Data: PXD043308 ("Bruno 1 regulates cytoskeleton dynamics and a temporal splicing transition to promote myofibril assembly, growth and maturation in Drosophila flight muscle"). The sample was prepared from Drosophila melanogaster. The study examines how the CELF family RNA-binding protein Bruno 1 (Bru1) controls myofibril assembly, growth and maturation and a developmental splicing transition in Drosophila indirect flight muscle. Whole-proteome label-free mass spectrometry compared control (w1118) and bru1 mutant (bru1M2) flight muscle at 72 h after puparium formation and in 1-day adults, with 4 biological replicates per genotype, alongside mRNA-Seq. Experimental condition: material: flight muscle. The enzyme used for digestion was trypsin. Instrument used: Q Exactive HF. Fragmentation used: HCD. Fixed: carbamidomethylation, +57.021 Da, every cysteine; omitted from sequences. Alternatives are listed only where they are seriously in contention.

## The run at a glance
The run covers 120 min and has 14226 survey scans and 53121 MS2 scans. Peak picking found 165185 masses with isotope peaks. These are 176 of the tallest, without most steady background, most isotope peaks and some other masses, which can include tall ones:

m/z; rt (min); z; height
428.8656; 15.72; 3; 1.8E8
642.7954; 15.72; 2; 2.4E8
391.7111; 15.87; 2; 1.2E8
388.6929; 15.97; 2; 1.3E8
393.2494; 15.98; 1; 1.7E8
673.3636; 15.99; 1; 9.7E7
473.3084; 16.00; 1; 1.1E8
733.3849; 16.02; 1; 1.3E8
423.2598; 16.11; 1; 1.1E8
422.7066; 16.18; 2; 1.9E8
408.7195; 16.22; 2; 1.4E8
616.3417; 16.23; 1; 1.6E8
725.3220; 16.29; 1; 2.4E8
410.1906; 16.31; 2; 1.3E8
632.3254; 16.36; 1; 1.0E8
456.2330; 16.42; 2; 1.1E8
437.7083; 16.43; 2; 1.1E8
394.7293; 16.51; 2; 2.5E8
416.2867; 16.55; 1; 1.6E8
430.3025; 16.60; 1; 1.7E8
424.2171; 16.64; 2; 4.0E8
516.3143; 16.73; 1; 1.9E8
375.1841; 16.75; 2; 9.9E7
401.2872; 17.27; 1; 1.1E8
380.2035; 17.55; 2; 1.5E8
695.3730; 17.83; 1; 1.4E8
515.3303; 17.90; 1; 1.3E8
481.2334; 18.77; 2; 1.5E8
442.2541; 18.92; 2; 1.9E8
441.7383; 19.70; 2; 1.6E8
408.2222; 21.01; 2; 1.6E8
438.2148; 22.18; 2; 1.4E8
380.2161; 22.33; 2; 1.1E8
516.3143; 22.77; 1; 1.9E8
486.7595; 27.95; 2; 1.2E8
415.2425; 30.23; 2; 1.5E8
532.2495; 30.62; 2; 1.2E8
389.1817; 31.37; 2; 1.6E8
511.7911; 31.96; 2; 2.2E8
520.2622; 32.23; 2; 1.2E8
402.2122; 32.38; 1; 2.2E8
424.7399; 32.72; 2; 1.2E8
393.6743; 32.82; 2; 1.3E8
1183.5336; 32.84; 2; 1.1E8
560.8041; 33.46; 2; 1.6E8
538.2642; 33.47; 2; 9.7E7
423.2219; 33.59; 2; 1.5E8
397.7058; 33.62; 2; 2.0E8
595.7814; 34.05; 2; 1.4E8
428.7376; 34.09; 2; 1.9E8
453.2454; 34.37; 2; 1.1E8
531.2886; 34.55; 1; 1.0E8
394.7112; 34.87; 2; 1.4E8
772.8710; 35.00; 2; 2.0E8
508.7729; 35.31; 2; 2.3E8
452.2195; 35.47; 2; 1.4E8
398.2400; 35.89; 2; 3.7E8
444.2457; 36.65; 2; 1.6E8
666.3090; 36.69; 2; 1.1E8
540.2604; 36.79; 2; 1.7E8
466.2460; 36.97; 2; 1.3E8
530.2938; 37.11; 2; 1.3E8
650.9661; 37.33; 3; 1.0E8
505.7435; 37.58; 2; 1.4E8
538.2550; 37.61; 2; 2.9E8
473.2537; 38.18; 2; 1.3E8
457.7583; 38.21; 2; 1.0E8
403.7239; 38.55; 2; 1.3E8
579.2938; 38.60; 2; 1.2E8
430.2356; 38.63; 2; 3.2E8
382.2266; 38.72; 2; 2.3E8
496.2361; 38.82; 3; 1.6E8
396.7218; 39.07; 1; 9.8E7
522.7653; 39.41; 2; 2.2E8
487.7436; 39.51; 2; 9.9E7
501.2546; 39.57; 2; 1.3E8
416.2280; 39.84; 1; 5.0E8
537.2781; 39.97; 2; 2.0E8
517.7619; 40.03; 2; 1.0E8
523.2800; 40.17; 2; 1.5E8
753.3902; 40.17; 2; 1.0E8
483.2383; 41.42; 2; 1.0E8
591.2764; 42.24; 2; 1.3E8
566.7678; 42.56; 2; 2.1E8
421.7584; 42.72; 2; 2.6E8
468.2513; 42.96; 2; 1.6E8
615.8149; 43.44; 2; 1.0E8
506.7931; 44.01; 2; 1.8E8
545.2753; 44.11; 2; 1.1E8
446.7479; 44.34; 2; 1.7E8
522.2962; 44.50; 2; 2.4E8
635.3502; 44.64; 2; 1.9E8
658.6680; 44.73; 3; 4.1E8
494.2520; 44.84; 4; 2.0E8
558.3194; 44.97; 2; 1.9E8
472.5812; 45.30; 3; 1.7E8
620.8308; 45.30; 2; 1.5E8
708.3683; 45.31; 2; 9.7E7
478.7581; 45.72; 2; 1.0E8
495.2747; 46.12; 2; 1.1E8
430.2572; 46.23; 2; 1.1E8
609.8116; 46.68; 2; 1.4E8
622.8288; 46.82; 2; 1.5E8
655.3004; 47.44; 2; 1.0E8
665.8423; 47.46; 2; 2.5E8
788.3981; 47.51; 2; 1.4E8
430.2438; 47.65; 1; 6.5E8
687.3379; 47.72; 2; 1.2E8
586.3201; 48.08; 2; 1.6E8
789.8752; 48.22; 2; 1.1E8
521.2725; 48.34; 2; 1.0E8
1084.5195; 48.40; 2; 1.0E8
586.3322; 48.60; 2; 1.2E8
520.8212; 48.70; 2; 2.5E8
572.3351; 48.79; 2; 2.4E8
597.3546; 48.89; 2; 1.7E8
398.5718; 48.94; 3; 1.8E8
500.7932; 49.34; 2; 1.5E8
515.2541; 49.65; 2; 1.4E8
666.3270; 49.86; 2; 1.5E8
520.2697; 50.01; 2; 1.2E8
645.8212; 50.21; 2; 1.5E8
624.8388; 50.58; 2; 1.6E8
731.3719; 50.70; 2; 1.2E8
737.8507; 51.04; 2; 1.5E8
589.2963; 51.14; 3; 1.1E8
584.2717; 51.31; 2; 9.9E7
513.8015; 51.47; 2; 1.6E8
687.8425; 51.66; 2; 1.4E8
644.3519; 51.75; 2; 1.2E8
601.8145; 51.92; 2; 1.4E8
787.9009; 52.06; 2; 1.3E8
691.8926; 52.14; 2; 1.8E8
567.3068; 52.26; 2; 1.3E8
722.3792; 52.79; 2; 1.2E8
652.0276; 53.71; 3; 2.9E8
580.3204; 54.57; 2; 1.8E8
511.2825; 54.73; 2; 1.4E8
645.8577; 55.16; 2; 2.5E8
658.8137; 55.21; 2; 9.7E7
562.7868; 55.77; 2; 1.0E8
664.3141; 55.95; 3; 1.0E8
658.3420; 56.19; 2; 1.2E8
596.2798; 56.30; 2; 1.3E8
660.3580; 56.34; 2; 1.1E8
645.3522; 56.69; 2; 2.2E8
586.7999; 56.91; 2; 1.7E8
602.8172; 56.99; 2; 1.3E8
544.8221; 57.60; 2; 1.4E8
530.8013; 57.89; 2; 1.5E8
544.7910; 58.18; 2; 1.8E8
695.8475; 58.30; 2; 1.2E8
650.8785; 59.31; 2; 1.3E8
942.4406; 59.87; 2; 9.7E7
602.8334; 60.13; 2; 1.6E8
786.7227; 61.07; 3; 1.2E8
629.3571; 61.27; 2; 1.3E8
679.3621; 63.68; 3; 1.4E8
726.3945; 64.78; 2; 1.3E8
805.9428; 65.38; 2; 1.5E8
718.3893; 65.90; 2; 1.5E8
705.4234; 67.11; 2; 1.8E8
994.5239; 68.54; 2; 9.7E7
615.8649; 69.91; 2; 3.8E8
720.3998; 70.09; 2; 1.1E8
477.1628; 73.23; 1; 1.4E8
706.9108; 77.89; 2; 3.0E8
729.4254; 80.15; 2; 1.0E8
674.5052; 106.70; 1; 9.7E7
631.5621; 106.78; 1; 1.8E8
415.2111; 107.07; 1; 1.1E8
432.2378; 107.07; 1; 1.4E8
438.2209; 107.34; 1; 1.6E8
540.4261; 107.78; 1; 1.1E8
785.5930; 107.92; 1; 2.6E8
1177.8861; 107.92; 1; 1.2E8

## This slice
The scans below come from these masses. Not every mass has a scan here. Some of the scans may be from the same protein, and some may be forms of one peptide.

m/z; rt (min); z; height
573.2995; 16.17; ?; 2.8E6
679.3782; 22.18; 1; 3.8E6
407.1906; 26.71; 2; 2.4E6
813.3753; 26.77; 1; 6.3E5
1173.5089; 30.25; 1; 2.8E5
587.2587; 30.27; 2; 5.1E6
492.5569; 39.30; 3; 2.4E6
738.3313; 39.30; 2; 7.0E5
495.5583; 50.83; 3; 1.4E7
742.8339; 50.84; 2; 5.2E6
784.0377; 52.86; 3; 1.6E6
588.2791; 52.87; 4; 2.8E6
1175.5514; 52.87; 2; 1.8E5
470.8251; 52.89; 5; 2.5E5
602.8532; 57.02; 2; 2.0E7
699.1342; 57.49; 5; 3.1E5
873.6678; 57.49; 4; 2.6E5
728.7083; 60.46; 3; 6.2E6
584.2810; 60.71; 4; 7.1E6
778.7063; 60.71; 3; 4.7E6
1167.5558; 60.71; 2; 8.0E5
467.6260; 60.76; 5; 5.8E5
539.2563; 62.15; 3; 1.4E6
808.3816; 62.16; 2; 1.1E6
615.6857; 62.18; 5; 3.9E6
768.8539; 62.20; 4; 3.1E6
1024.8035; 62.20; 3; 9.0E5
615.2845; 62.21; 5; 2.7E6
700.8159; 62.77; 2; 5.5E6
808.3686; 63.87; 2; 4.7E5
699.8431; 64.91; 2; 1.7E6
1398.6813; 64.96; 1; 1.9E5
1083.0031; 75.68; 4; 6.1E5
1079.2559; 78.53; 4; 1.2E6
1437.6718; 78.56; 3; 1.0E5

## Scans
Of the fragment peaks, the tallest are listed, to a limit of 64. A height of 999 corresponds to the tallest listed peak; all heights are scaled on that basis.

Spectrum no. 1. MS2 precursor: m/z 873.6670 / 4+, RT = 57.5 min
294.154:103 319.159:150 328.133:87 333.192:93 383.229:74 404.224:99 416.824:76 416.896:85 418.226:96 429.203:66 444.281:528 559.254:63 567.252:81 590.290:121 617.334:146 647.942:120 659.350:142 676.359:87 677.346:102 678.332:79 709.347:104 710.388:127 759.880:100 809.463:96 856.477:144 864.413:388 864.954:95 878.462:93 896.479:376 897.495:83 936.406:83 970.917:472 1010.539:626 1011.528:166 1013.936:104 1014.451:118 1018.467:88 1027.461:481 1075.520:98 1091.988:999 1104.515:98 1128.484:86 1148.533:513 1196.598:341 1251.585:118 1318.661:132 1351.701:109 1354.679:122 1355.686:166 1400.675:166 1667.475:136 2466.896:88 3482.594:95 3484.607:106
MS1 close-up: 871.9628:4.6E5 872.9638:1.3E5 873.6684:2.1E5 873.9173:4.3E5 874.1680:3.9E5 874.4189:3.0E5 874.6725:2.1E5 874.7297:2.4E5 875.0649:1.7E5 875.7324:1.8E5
Marked peaks: 294.154 is b3 | 444.281 is y4 | 590.290 is y10-NH3²⁺ | 710.388 is y6 | 809.463 is y7 | 878.462 is y8-H2O | 896.479 is y8 | 970.917 is b18²⁺ | 1010.539 is y9 | 1018.467 is b19-H2O²⁺ | 1027.461 is b19²⁺ | 1091.988 is b20²⁺ | 1148.533 is b21²⁺ | 1196.598 is y10
Peptide call: VGHHSTSDDSTAYRPAEEIEIWNSVEHPISK - strong, 90%
From: 2-oxoisovalerate dehydrogenase subunit alpha (Bckdha, Q9VHB8)

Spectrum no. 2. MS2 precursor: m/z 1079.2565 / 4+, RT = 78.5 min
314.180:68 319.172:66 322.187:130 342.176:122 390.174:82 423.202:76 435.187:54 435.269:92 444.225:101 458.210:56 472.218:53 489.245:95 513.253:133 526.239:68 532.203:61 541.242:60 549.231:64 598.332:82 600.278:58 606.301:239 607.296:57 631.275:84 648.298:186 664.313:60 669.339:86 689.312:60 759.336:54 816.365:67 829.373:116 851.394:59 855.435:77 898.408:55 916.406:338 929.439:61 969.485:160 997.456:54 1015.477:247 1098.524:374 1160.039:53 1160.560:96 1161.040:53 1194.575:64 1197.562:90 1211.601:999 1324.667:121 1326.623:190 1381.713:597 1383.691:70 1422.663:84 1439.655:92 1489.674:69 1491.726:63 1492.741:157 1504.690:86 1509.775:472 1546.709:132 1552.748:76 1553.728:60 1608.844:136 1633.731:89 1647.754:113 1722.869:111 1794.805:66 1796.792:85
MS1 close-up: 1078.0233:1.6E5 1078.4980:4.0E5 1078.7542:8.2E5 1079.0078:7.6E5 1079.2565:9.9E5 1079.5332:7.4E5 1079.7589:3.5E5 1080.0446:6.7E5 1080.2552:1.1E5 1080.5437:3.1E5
Marked peaks: 314.180 is a4 | 319.172 is y3 | 342.176 is b4 | 423.202 is int FQF | 458.210 is int FFY | 472.218 is b5-NH3 | 489.245 is b5 | 513.253 is y5 | 526.239 is int PYHQ | 600.278 is b6-NH3 | 606.301 is y12²⁺ | 669.339 is y7 | 829.373 is y8 | 916.406 is y9 | 997.456 is y19²⁺ | 1015.477 is y10 | 1160.039 is y22²⁺ | 1194.575 is y12-NH3 | 1211.601 is y12 | 1326.623 is y13 | 1422.663 is y26²⁺ | 1489.674 is y14 | 1546.709 is y15 | 1553.728 is y28²⁺ | 1647.754 is y16 | 1794.805 is y17
Peptide call: GGQVFQFFYMVYPYHQPEVAQFTGYDPVVSCGVGHGSR via the M+3 peak - strong, 90%
From: Larval serum protein 2 (Lsp2, Q24388)

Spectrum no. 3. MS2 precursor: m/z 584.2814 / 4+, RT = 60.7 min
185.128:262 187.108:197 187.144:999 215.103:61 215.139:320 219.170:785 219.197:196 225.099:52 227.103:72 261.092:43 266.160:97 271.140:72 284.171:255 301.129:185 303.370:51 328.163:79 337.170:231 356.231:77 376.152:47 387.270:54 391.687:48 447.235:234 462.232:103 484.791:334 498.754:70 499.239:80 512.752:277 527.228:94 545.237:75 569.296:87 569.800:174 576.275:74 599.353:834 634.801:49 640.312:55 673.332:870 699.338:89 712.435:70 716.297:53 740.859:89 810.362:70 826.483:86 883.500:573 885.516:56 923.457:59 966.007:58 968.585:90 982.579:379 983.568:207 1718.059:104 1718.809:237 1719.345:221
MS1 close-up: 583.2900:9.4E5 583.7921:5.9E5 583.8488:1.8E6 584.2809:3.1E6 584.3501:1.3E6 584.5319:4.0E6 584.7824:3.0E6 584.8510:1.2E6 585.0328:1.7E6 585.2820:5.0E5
Marked peaks: 187.144 is a2 | 215.139 is b2 | 266.160 is y2-H2O | 284.171 is y2 | 328.163 is y5-H2O²⁺ | 337.170 is y5²⁺ | 447.235 is y3 | 512.752 is b8²⁺ | 527.228 is int PEYH | 569.296 is b9²⁺ | 576.275 is y4 | 673.332 is y5 | 699.338 is b11²⁺ | 740.859 is b12-H2O²⁺
Peptide call: TIVSHYWHLMETYPEYHK - strong, 90%
From: Larval serum protein 2 (Lsp2, Q24388)

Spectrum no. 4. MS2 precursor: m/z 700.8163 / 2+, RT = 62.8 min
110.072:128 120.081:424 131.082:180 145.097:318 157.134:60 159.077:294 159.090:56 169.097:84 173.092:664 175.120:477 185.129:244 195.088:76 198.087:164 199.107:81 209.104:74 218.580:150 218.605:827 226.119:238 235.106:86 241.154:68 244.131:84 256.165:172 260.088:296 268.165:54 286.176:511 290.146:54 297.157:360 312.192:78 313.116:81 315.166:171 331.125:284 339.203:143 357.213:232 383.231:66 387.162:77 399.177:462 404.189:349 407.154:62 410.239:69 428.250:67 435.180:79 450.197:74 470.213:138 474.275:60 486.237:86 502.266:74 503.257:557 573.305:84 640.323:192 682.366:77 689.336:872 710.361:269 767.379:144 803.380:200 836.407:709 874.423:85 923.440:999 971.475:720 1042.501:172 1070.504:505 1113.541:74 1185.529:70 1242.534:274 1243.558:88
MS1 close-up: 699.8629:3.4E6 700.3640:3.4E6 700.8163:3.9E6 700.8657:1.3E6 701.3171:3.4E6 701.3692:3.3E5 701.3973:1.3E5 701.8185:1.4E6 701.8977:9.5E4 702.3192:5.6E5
Marked peaks: 120.081 is immonium F | 131.082 is a2 | 159.077 is b2 | 159.090 is immonium W | 175.120 is y1 | 198.087 is b3-H2O | 235.106 is int FS | 260.088 is int SGD | 290.146 is y2 | 313.116 is b4-H2O | 331.125 is b4 | 387.162 is y3-NH3 | 404.189 is y3 | 407.154 is int SGDF | 486.237 is y4-NH3 | 503.257 is y4 | 689.336 is y5 | 836.407 is y6 | 923.440 is y7 | 1070.504 is y8 | 1185.529 is y9
Peptide call: ASGDFSFWVNDR - very strong, 99%
From: Larval serum protein 2 (Lsp2, Q24388)
Probably co-isolated: TALAAPAYGLAHGW [z=2] - 173.092 is b2 | 286.176 is b3 | 357.213 is b4 | 399.177 is y3 | 428.250 is b5 | 470.213 is y4 | 640.323 is y6 | 803.380 is y7 | 874.423 is y8 | 971.475 is y9 | 1113.541 is y11

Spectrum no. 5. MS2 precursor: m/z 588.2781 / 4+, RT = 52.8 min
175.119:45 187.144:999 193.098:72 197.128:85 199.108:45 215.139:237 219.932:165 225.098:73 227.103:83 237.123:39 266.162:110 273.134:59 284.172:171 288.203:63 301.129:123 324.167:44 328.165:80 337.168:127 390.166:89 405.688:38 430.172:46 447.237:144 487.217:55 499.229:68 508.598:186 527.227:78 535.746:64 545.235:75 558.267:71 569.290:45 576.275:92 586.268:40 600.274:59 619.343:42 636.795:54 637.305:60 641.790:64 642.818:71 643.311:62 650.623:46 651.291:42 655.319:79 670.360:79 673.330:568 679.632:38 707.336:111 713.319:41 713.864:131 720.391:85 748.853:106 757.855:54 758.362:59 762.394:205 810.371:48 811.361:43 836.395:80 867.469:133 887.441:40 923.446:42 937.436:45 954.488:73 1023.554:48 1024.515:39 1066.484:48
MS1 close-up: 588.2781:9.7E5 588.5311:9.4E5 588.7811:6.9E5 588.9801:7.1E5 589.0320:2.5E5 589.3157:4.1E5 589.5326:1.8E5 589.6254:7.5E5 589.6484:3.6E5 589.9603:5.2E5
Compared with scan 3, the neutral mass is about 15.99 Da heavier. Recurring here: that scan's b2, b9²⁺, y2, y3, y4, y5 and y5²⁺. Moved by the same mass, divided by the ion's charge: that scan's b11²⁺ to 707.336.
Marked peaks: 187.144 is a2 | 197.128 is b2-H2O | 199.108 is int PE-CO | 215.139 is b2 | 225.098 is int SH | 227.103 is int PE | 266.162 is y2-H2O | 273.134 is int HY-CO | 284.172 is y2 | 301.129 is int HY | 324.167 is int VSH | 328.165 is y5-H2O²⁺ | 337.168 is y5²⁺ | 390.166 is int YPE | 430.172 is int EYH | 447.237 is y3 | 527.227 is int HLM[+15.9949]E | 558.267 is y4-H2O | 569.290 is b9²⁺ | 576.275 is y4 | 642.818 is b10²⁺ | 650.623 is y14³⁺ | 655.319 is y5-H2O | 673.330 is y5 | 679.632 is y15³⁺ | 707.336 is b11²⁺ | 748.853 is b12-H2O²⁺ | 757.855 is b12²⁺ | 758.362 is b12²⁺+i | 836.395 is y6 | 887.441 is b7 | 937.436 is y7 | 1024.515 is b8 | 1066.484 is y8
Peptide call: TIVSHYWHLM[+15.9949]ETYPEYHK - very strong, 99%
From: Larval serum protein 2 (Lsp2, Q24388)

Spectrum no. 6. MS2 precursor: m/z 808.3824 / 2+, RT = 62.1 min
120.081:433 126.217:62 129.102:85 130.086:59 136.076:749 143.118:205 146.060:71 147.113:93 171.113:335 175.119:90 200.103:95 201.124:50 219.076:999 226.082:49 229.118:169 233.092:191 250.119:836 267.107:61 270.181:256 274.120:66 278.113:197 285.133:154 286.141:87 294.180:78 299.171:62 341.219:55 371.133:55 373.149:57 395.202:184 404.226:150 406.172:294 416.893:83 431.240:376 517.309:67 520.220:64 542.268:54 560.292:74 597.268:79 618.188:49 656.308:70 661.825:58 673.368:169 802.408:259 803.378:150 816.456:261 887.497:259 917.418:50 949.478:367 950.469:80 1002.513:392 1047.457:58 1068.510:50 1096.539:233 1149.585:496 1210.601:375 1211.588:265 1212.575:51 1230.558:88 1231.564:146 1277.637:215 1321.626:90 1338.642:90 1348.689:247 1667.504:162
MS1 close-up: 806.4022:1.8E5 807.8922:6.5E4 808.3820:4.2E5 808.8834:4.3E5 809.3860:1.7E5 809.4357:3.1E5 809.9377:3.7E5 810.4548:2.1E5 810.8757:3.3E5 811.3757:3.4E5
Marked peaks: 120.081 is immonium F | 129.102 is y1-H2O | 130.086 is y1-NH3 | 136.076 is immonium Y | 147.113 is y1 | 250.119 is a2 | 267.107 is int EH | 278.113 is b2 | 285.133 is int HF | 294.180 is y2 | 406.172 is b3 | 431.240 is y3 | 520.220 is b4 | 542.268 is y4-H2O | 673.368 is y5 | 802.408 is y6 | 949.478 is y7 | 1096.539 is y8 | 1210.601 is y9 | 1321.626 is y10-NH3 | 1338.642 is y10
Peptide call: NYQNFFELEHFK - very strong, 99%
From: Larval serum protein 2 (Lsp2, Q24388)

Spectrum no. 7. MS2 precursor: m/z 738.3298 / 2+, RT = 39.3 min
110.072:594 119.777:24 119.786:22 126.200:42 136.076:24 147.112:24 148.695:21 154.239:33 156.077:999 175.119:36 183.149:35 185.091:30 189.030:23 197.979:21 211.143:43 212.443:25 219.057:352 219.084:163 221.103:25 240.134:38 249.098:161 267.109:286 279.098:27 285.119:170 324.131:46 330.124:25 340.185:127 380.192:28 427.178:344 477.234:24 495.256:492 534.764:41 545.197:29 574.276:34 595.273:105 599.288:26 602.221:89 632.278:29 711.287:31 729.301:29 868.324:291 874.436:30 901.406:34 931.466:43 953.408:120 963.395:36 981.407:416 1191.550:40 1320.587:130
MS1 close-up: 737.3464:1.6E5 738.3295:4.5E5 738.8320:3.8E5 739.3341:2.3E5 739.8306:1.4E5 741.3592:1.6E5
Marked peaks: 110.072 is immonium H | 136.076 is immonium Y | 156.077 is y1 | 183.149 is int IP-CO | 211.143 is int IP | 267.109 is y2-H2O | 279.098 is b2 | 285.119 is y2 | 324.131 is int EHG | 340.185 is int EIP | 380.192 is y3-H2O | 495.256 is y4 | 534.764 is y9²⁺ | 545.197 is b4 | 599.288 is y10²⁺ | 602.221 is b5 | 868.324 is b7 | 874.436 is y7 | 931.466 is y8 | 953.408 is a8 | 963.395 is b8-H2O | 981.407 is b8 | 1191.550 is b10 | 1320.587 is b11
Peptide call: YDEHGHEIPLEH - very strong, 99%
From: Larval serum protein 2 (Lsp2, Q24388)

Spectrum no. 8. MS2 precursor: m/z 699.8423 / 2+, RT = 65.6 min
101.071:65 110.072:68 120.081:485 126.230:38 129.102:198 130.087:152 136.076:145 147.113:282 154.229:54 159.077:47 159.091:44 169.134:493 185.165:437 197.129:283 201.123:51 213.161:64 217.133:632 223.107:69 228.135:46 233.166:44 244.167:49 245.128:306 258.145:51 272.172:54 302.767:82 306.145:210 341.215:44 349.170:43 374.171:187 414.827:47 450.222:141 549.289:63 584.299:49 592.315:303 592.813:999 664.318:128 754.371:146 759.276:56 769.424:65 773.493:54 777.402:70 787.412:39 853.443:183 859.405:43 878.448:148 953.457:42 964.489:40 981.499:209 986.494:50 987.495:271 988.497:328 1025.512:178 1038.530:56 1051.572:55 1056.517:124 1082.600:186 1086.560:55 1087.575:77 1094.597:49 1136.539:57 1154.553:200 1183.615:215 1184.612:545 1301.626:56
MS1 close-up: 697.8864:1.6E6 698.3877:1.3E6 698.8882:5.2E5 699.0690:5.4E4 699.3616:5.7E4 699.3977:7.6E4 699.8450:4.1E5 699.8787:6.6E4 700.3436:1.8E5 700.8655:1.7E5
Marked peaks: 120.081 is immonium F | 129.102 is y1-H2O | 130.087 is y1-NH3 | 147.113 is y1 | 217.133 is a2 | 245.128 is b2 | 349.170 is y3 | 374.171 is b3 | 450.222 is y4 | 549.289 is y5 | 664.318 is y6 | 777.402 is y7 | 878.448 is y8 | 1025.512 is y9 | 1136.539 is y10-H2O | 1154.553 is y10 | 1301.626 is y11
Peptide call: PFEFTLDVTSDK - very strong, 99%
From: Larval serum protein 2 (Lsp2, Q24388)

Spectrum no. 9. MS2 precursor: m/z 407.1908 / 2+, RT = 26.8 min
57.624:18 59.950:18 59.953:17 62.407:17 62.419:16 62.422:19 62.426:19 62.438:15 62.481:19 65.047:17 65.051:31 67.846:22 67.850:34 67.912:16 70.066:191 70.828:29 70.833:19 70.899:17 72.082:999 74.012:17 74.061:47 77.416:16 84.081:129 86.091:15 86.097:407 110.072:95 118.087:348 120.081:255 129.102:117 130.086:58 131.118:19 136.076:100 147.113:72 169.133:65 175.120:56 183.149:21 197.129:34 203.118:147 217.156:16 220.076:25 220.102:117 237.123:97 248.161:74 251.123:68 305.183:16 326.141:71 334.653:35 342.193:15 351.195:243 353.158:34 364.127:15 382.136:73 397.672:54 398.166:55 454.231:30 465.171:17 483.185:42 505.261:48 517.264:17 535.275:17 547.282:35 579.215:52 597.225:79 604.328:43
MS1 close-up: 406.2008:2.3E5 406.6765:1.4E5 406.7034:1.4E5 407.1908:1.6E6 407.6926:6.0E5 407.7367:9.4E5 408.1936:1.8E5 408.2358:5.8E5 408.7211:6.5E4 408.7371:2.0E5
Marked peaks: 72.082 is immonium V | 74.061 is immonium T | 110.072 is immonium H | 118.087 is y1 | 217.156 is y2 | 353.158 is int HTN | 364.127 is b3-H2O | 382.136 is b3 | 465.171 is b4-H2O | 483.185 is b4 | 579.215 is b5-H2O | 597.225 is b5
Peptide call: DEHTNVV - strong, 90%
From: Larval serum protein 2 (Lsp2, Q24388)

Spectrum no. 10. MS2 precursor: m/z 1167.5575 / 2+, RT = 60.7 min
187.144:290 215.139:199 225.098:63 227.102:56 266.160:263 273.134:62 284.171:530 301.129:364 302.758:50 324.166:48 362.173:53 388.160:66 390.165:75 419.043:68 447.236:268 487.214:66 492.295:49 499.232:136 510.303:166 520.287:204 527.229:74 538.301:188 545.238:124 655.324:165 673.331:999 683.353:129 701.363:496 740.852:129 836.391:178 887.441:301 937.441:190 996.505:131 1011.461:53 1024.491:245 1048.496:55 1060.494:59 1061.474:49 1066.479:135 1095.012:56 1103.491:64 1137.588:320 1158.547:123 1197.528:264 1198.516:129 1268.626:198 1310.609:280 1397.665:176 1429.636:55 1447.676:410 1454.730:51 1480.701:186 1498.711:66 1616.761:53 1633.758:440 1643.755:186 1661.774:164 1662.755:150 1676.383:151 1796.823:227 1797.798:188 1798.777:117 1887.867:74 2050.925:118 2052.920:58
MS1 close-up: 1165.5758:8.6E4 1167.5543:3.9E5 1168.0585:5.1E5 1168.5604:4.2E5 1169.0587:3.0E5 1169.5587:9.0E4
Same neutral mass as scan 3, at another charge and at about the same time. Recurring here: scan 3's b2, y2, y3 and y5.
Marked peaks: 187.144 is a2 | 215.139 is b2 | 225.098 is int SH | 227.102 is int PE | 266.160 is y2-H2O | 273.134 is int HY-CO | 284.171 is y2 | 301.129 is int HY | 324.166 is int VSH | 362.173 is int TYP | 388.160 is int SHY | 390.165 is int YPE | 447.236 is y3 | 510.303 is a5 | 520.287 is b5-H2O | 527.229 is int PEYH | 538.301 is b5 | 655.324 is y5-H2O | 673.331 is y5 | 683.353 is b6-H2O | 701.363 is b6 | 740.852 is b12-H2O²⁺ | 836.391 is y6 | 887.441 is b7 | 937.441 is y7 | 996.505 is a8 | 1024.491 is b8 | 1060.494 is y16²⁺ | 1066.479 is y8 | 1137.588 is b9 | 1158.547 is parent-H2O²⁺ | 1197.528 is y9 | 1268.626 is b10 | 1310.609 is y10 | 1397.665 is b11 | 1429.636 is y11-H2O | 1447.676 is y11 | 1480.701 is b12-H2O | 1498.711 is b12 | 1633.758 is y12 | 1643.755 is b13-H2O | 1661.774 is b13 | 1796.823 is y13 | 1887.867 is b15 | 2050.925 is b16
Peptide call: TIVSHYWHLMETYPEYHK - very strong, 99%
From: Larval serum protein 2 (Lsp2, Q24388)

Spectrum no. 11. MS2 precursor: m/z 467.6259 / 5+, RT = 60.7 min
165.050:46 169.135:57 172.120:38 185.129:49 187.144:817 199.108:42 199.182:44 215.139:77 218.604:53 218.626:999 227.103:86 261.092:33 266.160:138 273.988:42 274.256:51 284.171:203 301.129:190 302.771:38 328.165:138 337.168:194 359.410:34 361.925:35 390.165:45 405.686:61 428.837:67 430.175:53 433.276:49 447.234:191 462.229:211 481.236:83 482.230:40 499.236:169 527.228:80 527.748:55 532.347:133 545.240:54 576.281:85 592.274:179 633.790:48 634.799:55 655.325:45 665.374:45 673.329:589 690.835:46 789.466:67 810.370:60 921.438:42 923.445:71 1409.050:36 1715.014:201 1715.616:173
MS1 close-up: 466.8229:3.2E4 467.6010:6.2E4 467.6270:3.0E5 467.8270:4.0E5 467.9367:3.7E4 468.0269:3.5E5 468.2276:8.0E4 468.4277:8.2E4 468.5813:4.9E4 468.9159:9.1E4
The same neutral mass as scan 3, in a different charge state and at about the same time. The peaks in common include scan 3's b2, y2, y3, y4, y5 and y5²⁺.
Marked peaks: 187.144 is a2 | 215.139 is b2 | 266.160 is y2-H2O | 284.171 is y2 | 328.165 is y5-H2O²⁺ | 337.168 is y5²⁺ | 390.165 is int YPE | 447.234 is y3 | 527.228 is int PEYH | 576.281 is y4 | 655.325 is y5-H2O | 673.329 is y5
Peptide call: TIVSHYWHLMETYPEYHK - strong, 90%
From: Larval serum protein 2 (Lsp2, Q24388)

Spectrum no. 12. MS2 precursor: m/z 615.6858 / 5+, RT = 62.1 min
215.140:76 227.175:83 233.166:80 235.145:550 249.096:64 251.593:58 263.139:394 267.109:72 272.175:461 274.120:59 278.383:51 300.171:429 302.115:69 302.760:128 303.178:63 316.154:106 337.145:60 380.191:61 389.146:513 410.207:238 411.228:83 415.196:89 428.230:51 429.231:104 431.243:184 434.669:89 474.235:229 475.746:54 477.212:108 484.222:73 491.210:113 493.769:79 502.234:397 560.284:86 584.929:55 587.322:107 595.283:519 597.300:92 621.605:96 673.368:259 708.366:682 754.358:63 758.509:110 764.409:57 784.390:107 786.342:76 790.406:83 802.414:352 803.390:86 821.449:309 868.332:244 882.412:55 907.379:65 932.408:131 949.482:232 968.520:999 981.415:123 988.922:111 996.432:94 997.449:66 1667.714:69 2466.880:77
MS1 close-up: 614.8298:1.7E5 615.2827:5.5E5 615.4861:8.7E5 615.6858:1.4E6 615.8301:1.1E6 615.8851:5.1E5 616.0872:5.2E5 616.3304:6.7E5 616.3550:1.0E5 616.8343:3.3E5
Marked peaks: 431.243 is y3 | 434.669 is b7²⁺ | 491.210 is b8²⁺ | 560.284 is y4 | 597.300 is y9-NH3²⁺ | 621.605 is b15³⁺ | 673.368 is y5 | 754.358 is int PLEHNY | 784.390 is y6-H2O | 786.342 is b13²⁺ | 802.414 is y6 | 868.332 is b7 | 949.482 is y7 | 981.415 is b8 | 988.922 is b16²⁺
Peptide call: YDEHGHEIPLEHNYQNFFELEHFK via the M+2 peak - moderate, 75% / YDEHGHEIPLEHN[+0.9840]YQNFFELEHFK via the M+1 peak - very weak, 10%
From: Larval serum protein 2 (Lsp2, Q24388)

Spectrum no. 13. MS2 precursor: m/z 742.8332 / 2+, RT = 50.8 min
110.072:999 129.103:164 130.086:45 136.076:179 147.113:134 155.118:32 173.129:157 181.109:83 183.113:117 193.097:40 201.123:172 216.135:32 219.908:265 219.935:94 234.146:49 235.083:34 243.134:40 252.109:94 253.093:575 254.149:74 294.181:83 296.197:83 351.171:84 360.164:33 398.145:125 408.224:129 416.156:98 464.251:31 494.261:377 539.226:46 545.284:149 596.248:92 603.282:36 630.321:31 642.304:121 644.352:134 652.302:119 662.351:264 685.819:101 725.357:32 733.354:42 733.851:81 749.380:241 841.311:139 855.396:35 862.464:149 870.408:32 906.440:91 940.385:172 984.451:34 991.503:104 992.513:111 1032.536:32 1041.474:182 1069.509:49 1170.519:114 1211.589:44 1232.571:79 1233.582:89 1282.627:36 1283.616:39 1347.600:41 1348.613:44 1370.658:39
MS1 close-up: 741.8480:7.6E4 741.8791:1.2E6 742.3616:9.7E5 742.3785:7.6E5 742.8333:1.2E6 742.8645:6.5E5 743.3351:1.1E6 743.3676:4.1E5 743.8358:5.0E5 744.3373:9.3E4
Marked peaks: 110.072 is immonium H | 129.103 is y1-H2O | 130.086 is y1-NH3 | 136.076 is immonium Y | 147.113 is y1 | 235.083 is b2-H2O | 252.109 is int HN | 253.093 is b2 | 294.181 is y2 | 398.145 is b3-H2O | 408.224 is y3 | 416.156 is b3 | 539.226 is b8²⁺ | 545.284 is y4 | 596.248 is b9²⁺ | 644.352 is y5 | 841.311 is b6 | 906.440 is y7 | 940.385 is b7 | 1069.509 is y8 | 1232.571 is y9 | 1233.582 is y9+i | 1347.600 is y10 | 1348.613 is y10+i
Peptide call: HDYYFDVHNFK - very strong, 99%
From: Larval serum protein 2 (Lsp2, Q24388)

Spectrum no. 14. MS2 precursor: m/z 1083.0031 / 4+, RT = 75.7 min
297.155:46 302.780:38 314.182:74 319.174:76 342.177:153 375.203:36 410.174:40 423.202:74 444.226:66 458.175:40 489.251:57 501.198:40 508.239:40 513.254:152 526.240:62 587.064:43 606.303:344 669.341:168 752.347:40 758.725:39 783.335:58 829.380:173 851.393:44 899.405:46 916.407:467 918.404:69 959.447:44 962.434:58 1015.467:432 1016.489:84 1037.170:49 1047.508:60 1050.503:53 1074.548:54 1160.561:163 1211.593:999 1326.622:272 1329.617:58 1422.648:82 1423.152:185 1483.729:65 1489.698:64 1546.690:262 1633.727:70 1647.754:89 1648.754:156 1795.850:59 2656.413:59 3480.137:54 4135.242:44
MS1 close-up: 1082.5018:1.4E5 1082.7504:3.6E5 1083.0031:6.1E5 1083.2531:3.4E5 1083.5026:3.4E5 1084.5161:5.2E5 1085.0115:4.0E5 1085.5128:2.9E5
Marked peaks: 314.182 is a4 | 319.174 is y3 | 342.177 is b4 | 375.203 is int QVF | 410.174 is int YM[+15.9949]V | 423.202 is int FQF | 458.175 is int FYM[+15.9949] | 489.251 is b5 | 508.239 is y10²⁺ | 513.254 is y5 | 526.240 is int PYHQ | 606.303 is y12²⁺ | 669.341 is y7 | 829.380 is y8 | 916.407 is y9 | 1015.467 is y10 | 1211.593 is y12 | 1326.622 is y13 | 1422.648 is y26²⁺ | 1423.152 is y26²⁺+i | 1489.698 is y14 | 1546.690 is y15 | 1647.754 is y16 | 1648.754 is y16+i
Peptide call: GGQVFQFFYM[+15.9949]VYPYHQPEVAQFTGYDPVVSCGVGHGSR via the M+2 peak - weak, 45% / GGQVFQFFYM[+15.9949]VYPYHQPEVAQ[+0.9840]FTGYDPVVSCGVGHGSR via the M+1 peak - weak, 40% / GGQVFQFFYM[+15.9949]VYPYHQ[+0.9840]PEVAQFTGYDPVVSCGVGHGSR via the M+1 peak - very weak, 5%
From: Larval serum protein 2 (Lsp2, Q24388)

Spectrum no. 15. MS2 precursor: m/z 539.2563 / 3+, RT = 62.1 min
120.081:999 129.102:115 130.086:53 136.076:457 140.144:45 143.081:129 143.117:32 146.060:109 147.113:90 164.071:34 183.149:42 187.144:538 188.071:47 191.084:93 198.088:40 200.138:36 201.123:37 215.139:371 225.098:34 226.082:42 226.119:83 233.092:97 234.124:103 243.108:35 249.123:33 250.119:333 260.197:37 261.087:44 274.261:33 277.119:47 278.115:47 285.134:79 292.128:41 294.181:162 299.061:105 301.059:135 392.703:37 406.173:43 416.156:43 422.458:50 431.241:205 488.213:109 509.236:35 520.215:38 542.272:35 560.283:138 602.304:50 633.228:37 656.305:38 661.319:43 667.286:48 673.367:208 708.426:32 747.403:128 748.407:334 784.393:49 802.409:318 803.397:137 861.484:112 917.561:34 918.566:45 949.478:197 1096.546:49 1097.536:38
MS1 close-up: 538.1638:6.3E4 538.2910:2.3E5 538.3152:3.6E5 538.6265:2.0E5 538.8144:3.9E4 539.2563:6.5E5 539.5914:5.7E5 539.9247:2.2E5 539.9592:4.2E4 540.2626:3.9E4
Same neutral mass as scan 6, in a different charge state and at about the same time. Recurring here: scan 6's b4, y1, y2, y3, y5, y6, y7 and y8.
Marked peaks: 120.081 is immonium F | 129.102 is y1-H2O | 130.086 is y1-NH3 | 136.076 is immonium Y | 147.113 is y1 | 243.108 is int QN | 249.123 is int FE-CO | 250.119 is a2 | 261.087 is b2-NH3 | 277.119 is int FE | 278.115 is b2 | 285.134 is int HF | 292.128 is int YQ | 294.181 is y2 | 392.703 is y6-H2O²⁺ | 406.173 is b3 | 431.241 is y3 | 509.236 is int ELEH | 520.215 is b4 | 542.272 is y4-H2O | 560.283 is y4 | 661.319 is y10-NH3²⁺ | 667.286 is b5 | 673.367 is y5 | 784.393 is y6-H2O | 802.409 is y6 | 949.478 is y7 | 1096.546 is y8
Peptide call: NYQNFFELEHFK - very strong, 99%
From: Larval serum protein 2 (Lsp2, Q24388)

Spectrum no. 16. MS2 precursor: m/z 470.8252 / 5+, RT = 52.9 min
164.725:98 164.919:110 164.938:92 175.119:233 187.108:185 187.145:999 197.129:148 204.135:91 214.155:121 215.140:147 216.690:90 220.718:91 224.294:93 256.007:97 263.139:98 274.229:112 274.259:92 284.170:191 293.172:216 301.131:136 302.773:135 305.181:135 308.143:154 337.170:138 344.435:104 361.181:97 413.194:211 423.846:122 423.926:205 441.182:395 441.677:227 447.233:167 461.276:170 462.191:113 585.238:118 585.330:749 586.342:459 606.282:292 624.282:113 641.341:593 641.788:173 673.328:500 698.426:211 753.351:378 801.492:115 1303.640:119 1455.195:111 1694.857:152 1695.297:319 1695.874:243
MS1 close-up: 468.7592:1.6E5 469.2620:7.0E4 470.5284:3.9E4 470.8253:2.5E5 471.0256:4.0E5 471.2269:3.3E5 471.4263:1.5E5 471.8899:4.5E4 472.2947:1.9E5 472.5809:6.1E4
The same neutral mass as scan 5, in a different charge state and at about the same time. The peaks in common include that scan's b2, y2, y3, y5 and y5²⁺.
Marked peaks: 187.145 is a2 | 197.129 is b2-H2O | 215.140 is b2 | 284.170 is y2 | 337.170 is y5²⁺ | 447.233 is y3 | 673.328 is y5
Peptide call: TIVSHYWHLM[+15.9949]ETYPEYHK - weak, 60%
From: Larval serum protein 2 (Lsp2, Q24388), if the peptide is right

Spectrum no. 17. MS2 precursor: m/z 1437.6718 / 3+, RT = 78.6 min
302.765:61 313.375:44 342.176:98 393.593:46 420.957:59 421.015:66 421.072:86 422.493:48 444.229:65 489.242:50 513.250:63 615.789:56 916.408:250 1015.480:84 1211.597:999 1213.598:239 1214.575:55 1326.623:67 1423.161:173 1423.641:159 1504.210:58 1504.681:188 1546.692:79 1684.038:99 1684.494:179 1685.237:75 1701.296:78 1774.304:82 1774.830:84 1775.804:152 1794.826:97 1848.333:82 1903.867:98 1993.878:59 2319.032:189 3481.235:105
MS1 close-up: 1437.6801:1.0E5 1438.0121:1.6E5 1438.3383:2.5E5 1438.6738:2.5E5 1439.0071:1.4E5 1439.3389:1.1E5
Marked peaks: 342.176 is b4 | 489.242 is b5 | 513.250 is y5 | 916.408 is y9 | 1015.480 is y10 | 1211.597 is y12 | 1326.623 is y13 | 1504.210 is y27²⁺ | 1546.692 is y15 | 1774.304 is y31²⁺ | 1794.826 is y17
Peptide call: GGQVFQFFYMVYPYHQPEVAQFTGYDPVVSCGVGHGSR - strong, 90%
From: Larval serum protein 2 (Lsp2, Q24388)

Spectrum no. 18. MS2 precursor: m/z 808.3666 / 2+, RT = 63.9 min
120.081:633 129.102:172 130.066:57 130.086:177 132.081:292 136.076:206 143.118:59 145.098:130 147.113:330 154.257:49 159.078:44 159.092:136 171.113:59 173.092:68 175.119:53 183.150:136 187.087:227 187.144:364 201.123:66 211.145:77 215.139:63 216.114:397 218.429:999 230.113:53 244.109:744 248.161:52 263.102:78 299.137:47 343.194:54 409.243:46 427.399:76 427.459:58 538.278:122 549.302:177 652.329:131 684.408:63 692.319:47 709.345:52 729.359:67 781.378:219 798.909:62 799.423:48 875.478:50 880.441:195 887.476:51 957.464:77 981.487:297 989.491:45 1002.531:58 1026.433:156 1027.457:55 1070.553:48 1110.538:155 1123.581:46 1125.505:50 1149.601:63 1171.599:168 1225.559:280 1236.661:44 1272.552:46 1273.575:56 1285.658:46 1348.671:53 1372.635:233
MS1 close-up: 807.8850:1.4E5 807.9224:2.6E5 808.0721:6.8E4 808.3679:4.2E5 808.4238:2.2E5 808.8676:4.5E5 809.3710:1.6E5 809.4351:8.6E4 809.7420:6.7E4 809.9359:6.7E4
Marked peaks: 120.081 is immonium F | 129.102 is y1-H2O | 130.086 is y1-NH3 | 136.076 is immonium Y | 147.113 is y1 | 159.092 is immonium W | 201.123 is int TV | 216.114 is a2 | 244.109 is b2 | 263.102 is int FD | 409.243 is y3 | 538.278 is y4 | 652.329 is y5 | 781.378 is y6 | 880.441 is y7 | 981.487 is y8 | 1110.538 is y9 | 1225.559 is y10 | 1372.635 is y11
Peptide call: GWFDETVENEYVK - very strong, 99%
From: 2-oxoisovalerate dehydrogenase subunit alpha (Bckdha, Q9VHB8)

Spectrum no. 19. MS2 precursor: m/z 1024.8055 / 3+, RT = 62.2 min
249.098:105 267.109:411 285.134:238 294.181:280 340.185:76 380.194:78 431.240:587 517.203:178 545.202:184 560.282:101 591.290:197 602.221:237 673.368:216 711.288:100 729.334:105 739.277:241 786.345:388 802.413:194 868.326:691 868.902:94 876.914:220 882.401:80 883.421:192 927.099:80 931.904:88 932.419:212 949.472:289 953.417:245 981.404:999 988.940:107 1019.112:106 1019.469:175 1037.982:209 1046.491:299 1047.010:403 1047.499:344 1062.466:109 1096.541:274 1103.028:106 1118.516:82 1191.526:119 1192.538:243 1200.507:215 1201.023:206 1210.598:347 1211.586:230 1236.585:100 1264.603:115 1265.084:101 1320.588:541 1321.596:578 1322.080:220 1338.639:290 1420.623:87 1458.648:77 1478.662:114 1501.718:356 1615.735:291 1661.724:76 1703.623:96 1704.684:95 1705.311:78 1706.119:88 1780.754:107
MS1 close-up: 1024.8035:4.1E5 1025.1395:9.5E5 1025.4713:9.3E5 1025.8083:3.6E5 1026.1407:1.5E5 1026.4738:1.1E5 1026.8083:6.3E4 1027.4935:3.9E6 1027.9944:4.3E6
Relative to scan 6, the neutral mass is about 1456.64 Da heavier. The two peak together, so the shorter may have broken off the longer in the ion source. The peaks in common include that scan's y2, y3, y5, y6, y7, y8, y9 and y10.
Marked peaks: 249.098 is int EH-H2O | 267.109 is int EH | 285.134 is int HF | 294.181 is y2 | 340.185 is int EIP | 380.194 is int HEI | 431.240 is y3 | 517.203 is a4 | 545.202 is b4 | 560.282 is y4 | 591.290 is int PLEHN | 602.221 is b5 | 673.368 is y5 | 711.288 is a6 | 729.334 is b12²⁺ | 739.277 is b6 | 786.345 is b13²⁺ | 802.413 is y6 | 868.326 is b7 | 876.914 is y13²⁺ | 931.904 is b15²⁺ | 932.419 is y14-H2O²⁺ | 949.472 is y7 | 981.404 is b8 | 988.940 is b16²⁺ | 1019.112 is parent-NH3³⁺ | 1037.982 is y16-NH3²⁺ | 1046.491 is y16²⁺ | 1062.466 is b17²⁺ | 1096.541 is y8 | 1103.028 is y17²⁺ | 1191.526 is b10 | 1200.507 is b19²⁺ | 1210.598 is y9 | 1264.603 is y20²⁺ | 1320.588 is b11 | 1321.596 is b21²⁺ | 1338.639 is y10 | 1501.718 is y11 | 1615.735 is y12
Peptide call: YDEHGHEIPLEHNYQNFFELEHFK - very strong, 99%
From: Larval serum protein 2 (Lsp2, Q24388)

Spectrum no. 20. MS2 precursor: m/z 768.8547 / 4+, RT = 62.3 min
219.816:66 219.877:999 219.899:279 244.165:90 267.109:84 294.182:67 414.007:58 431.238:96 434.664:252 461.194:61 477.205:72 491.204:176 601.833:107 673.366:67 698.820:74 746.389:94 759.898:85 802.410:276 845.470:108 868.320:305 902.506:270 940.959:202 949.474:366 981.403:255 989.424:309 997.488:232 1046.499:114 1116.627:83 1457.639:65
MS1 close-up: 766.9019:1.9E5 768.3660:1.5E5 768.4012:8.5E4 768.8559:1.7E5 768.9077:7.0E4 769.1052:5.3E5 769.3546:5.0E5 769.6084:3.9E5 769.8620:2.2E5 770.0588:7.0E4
The same neutral mass as scan 19, in a different charge state and at about the same time. The peaks in common include that scan's b7, b8, y2, y3, y5, y6, y7 and y16²⁺.
Marked peaks: 294.182 is y2 | 431.238 is y3 | 434.664 is b7²⁺ | 491.204 is b8²⁺ | 673.366 is y5 | 802.410 is y6 | 868.320 is b7 | 949.474 is y7 | 981.403 is b8 | 1046.499 is y16²⁺ | 1457.639 is b12
Peptide call: YDEHGHEIPLEHNYQNFFELEHFK - strong, 90%
From: Larval serum protein 2 (Lsp2, Q24388)

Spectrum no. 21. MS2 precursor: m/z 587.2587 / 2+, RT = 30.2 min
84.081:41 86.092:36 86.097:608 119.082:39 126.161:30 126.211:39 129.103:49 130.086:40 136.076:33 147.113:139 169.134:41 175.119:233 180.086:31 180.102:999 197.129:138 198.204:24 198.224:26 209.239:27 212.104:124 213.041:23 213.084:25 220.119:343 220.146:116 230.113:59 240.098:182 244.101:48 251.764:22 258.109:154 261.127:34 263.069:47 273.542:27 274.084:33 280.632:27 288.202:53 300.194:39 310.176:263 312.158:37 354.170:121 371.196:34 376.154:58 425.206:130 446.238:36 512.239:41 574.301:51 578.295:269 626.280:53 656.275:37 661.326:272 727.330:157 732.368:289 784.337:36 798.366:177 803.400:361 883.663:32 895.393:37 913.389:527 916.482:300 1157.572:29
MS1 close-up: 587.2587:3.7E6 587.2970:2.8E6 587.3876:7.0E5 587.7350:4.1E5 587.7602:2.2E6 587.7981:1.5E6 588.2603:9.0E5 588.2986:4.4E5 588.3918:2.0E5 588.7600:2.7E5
Marked peaks: 84.081 is immonium K-NH3 | 86.097 is immonium L/I | 129.103 is y1-H2O | 130.086 is y1-NH3 | 136.076 is immonium Y | 147.113 is y1 | 197.129 is b2-CH4SO | 261.127 is b2 | 310.176 is y2 | 312.158 is b3-CH4SO | 376.154 is b3 | 425.206 is y3 | 512.239 is y4 | 626.280 is y5 | 727.330 is y6 | 798.366 is y7 | 895.393 is y8-H2O | 913.389 is y8
Peptide call: LM[+15.9949]DATNSDYK - very strong, 99%
From: Larval serum protein 2 (Lsp2, Q24388)
Probably co-isolated: QEIAASQEAAR [z=2] - 175.119 is y1 | 258.109 is b2 | 371.196 is b3 | 446.238 is y4 | 661.326 is y6 | 732.368 is y7 | 803.400 is y8 | 916.482 is y9

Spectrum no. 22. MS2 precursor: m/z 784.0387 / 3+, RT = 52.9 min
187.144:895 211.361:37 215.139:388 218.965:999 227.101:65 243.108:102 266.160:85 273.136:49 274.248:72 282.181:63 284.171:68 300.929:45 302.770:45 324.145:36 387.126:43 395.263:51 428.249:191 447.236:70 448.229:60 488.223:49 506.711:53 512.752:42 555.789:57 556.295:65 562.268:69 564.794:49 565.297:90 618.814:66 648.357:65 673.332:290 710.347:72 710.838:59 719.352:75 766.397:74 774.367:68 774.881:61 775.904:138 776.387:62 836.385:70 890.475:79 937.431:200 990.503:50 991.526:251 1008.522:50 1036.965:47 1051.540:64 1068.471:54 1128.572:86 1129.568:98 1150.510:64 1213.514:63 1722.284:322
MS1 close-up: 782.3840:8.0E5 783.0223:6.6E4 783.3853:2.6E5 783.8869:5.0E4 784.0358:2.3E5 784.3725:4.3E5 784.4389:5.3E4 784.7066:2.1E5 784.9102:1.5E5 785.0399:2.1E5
The same neutral mass as scan 5, in a different charge state and at about the same time. Shared peaks include scan 5's b2, y2, y3, y5, y6 and y7.
Marked peaks: 187.144 is a2 | 215.139 is b2 | 266.160 is y2-H2O | 284.171 is y2 | 447.236 is y3 | 512.752 is b8²⁺ | 673.332 is y5 | 836.385 is y6 | 937.431 is y7 | 1068.471 is y16²⁺ | 1213.514 is y9
Peptide call: TIVSHYWHLM[+15.9949]ETYPEYHK - strong, 90%
From: Larval serum protein 2 (Lsp2, Q24388)

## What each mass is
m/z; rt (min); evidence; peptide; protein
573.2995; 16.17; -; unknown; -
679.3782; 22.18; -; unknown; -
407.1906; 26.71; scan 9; DEHTNVV; Lsp2
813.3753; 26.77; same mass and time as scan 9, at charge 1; DEHTNVV; Lsp2
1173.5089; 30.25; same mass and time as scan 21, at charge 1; LM[+15.9949]DATNSDYK; Lsp2
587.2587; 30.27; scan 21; LM[+15.9949]DATNSDYK; Lsp2
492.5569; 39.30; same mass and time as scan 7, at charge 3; YDEHGHEIPLEH; Lsp2
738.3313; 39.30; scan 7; YDEHGHEIPLEH; Lsp2
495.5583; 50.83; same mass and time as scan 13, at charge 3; HDYYFDVHNFK; Lsp2
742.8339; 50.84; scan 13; HDYYFDVHNFK; Lsp2
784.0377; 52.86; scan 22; TIVSHYWHLM[+15.9949]ETYPEYHK; Lsp2
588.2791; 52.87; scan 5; TIVSHYWHLM[+15.9949]ETYPEYHK; Lsp2
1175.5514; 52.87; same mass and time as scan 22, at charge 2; TIVSHYWHLM[+15.9949]ETYPEYHK; Lsp2
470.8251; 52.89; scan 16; TIVSHYWHLM[+15.9949]ETYPEYHK (uncertain); Lsp2, if the peptide is right
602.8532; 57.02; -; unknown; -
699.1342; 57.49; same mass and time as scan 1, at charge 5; VGHHSTSDDSTAYRPAEEIEIWNSVEHPISK; Bckdha
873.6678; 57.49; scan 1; VGHHSTSDDSTAYRPAEEIEIWNSVEHPISK; Bckdha
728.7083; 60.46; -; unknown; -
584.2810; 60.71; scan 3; TIVSHYWHLMETYPEYHK; Lsp2
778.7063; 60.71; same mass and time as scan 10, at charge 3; TIVSHYWHLMETYPEYHK; Lsp2
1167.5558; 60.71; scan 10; TIVSHYWHLMETYPEYHK; Lsp2
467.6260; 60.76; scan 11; TIVSHYWHLMETYPEYHK; Lsp2
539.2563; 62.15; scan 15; NYQNFFELEHFK; Lsp2
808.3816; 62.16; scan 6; NYQNFFELEHFK; Lsp2
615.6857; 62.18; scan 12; YDEHGHEIPLEHNYQNFFELEHFK via the M+2 peak (uncertain); Lsp2
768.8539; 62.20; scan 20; YDEHGHEIPLEHNYQNFFELEHFK; Lsp2
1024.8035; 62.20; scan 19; YDEHGHEIPLEHNYQNFFELEHFK; Lsp2
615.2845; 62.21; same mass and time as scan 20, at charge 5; YDEHGHEIPLEHNYQNFFELEHFK; Lsp2
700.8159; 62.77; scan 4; ASGDFSFWVNDR; Lsp2
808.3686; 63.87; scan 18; GWFDETVENEYVK; Bckdha
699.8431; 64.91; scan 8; PFEFTLDVTSDK; Lsp2
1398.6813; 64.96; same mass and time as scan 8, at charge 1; PFEFTLDVTSDK; Lsp2
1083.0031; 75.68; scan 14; GGQVFQFFYM[+15.9949]VYPYHQPEVAQFTGYDPVVSCGVGHGSR via the M+2 peak (uncertain); Lsp2
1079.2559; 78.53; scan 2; GGQVFQFFYMVYPYHQPEVAQFTGYDPVVSCGVGHGSR via the M+3 peak; Lsp2
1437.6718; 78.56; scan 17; GGQVFQFFYMVYPYHQPEVAQFTGYDPVVSCGVGHGSR; Lsp2

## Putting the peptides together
- Scans 1 and 18: 2 peptides of 2-oxoisovalerate dehydrogenase subunit alpha (Bckdha, Q9VHB8). These scans cover residues 327-357 and 366-378 of its 439 residues.
- Scans 2, 3, 4, 5, 6, 7, 8, 9, 10, 11, 12, 13, 14, 15, 17, 19, 20, 21 and 22: 10 peptides of Larval serum protein 2 (Lsp2, Q24388). These scans cover residues 415-432, 506-517, 531-554, 567-578, 588-597, 621-658, 675-685 and 695-701 of its 701 residues. Scan 16 may belong here too.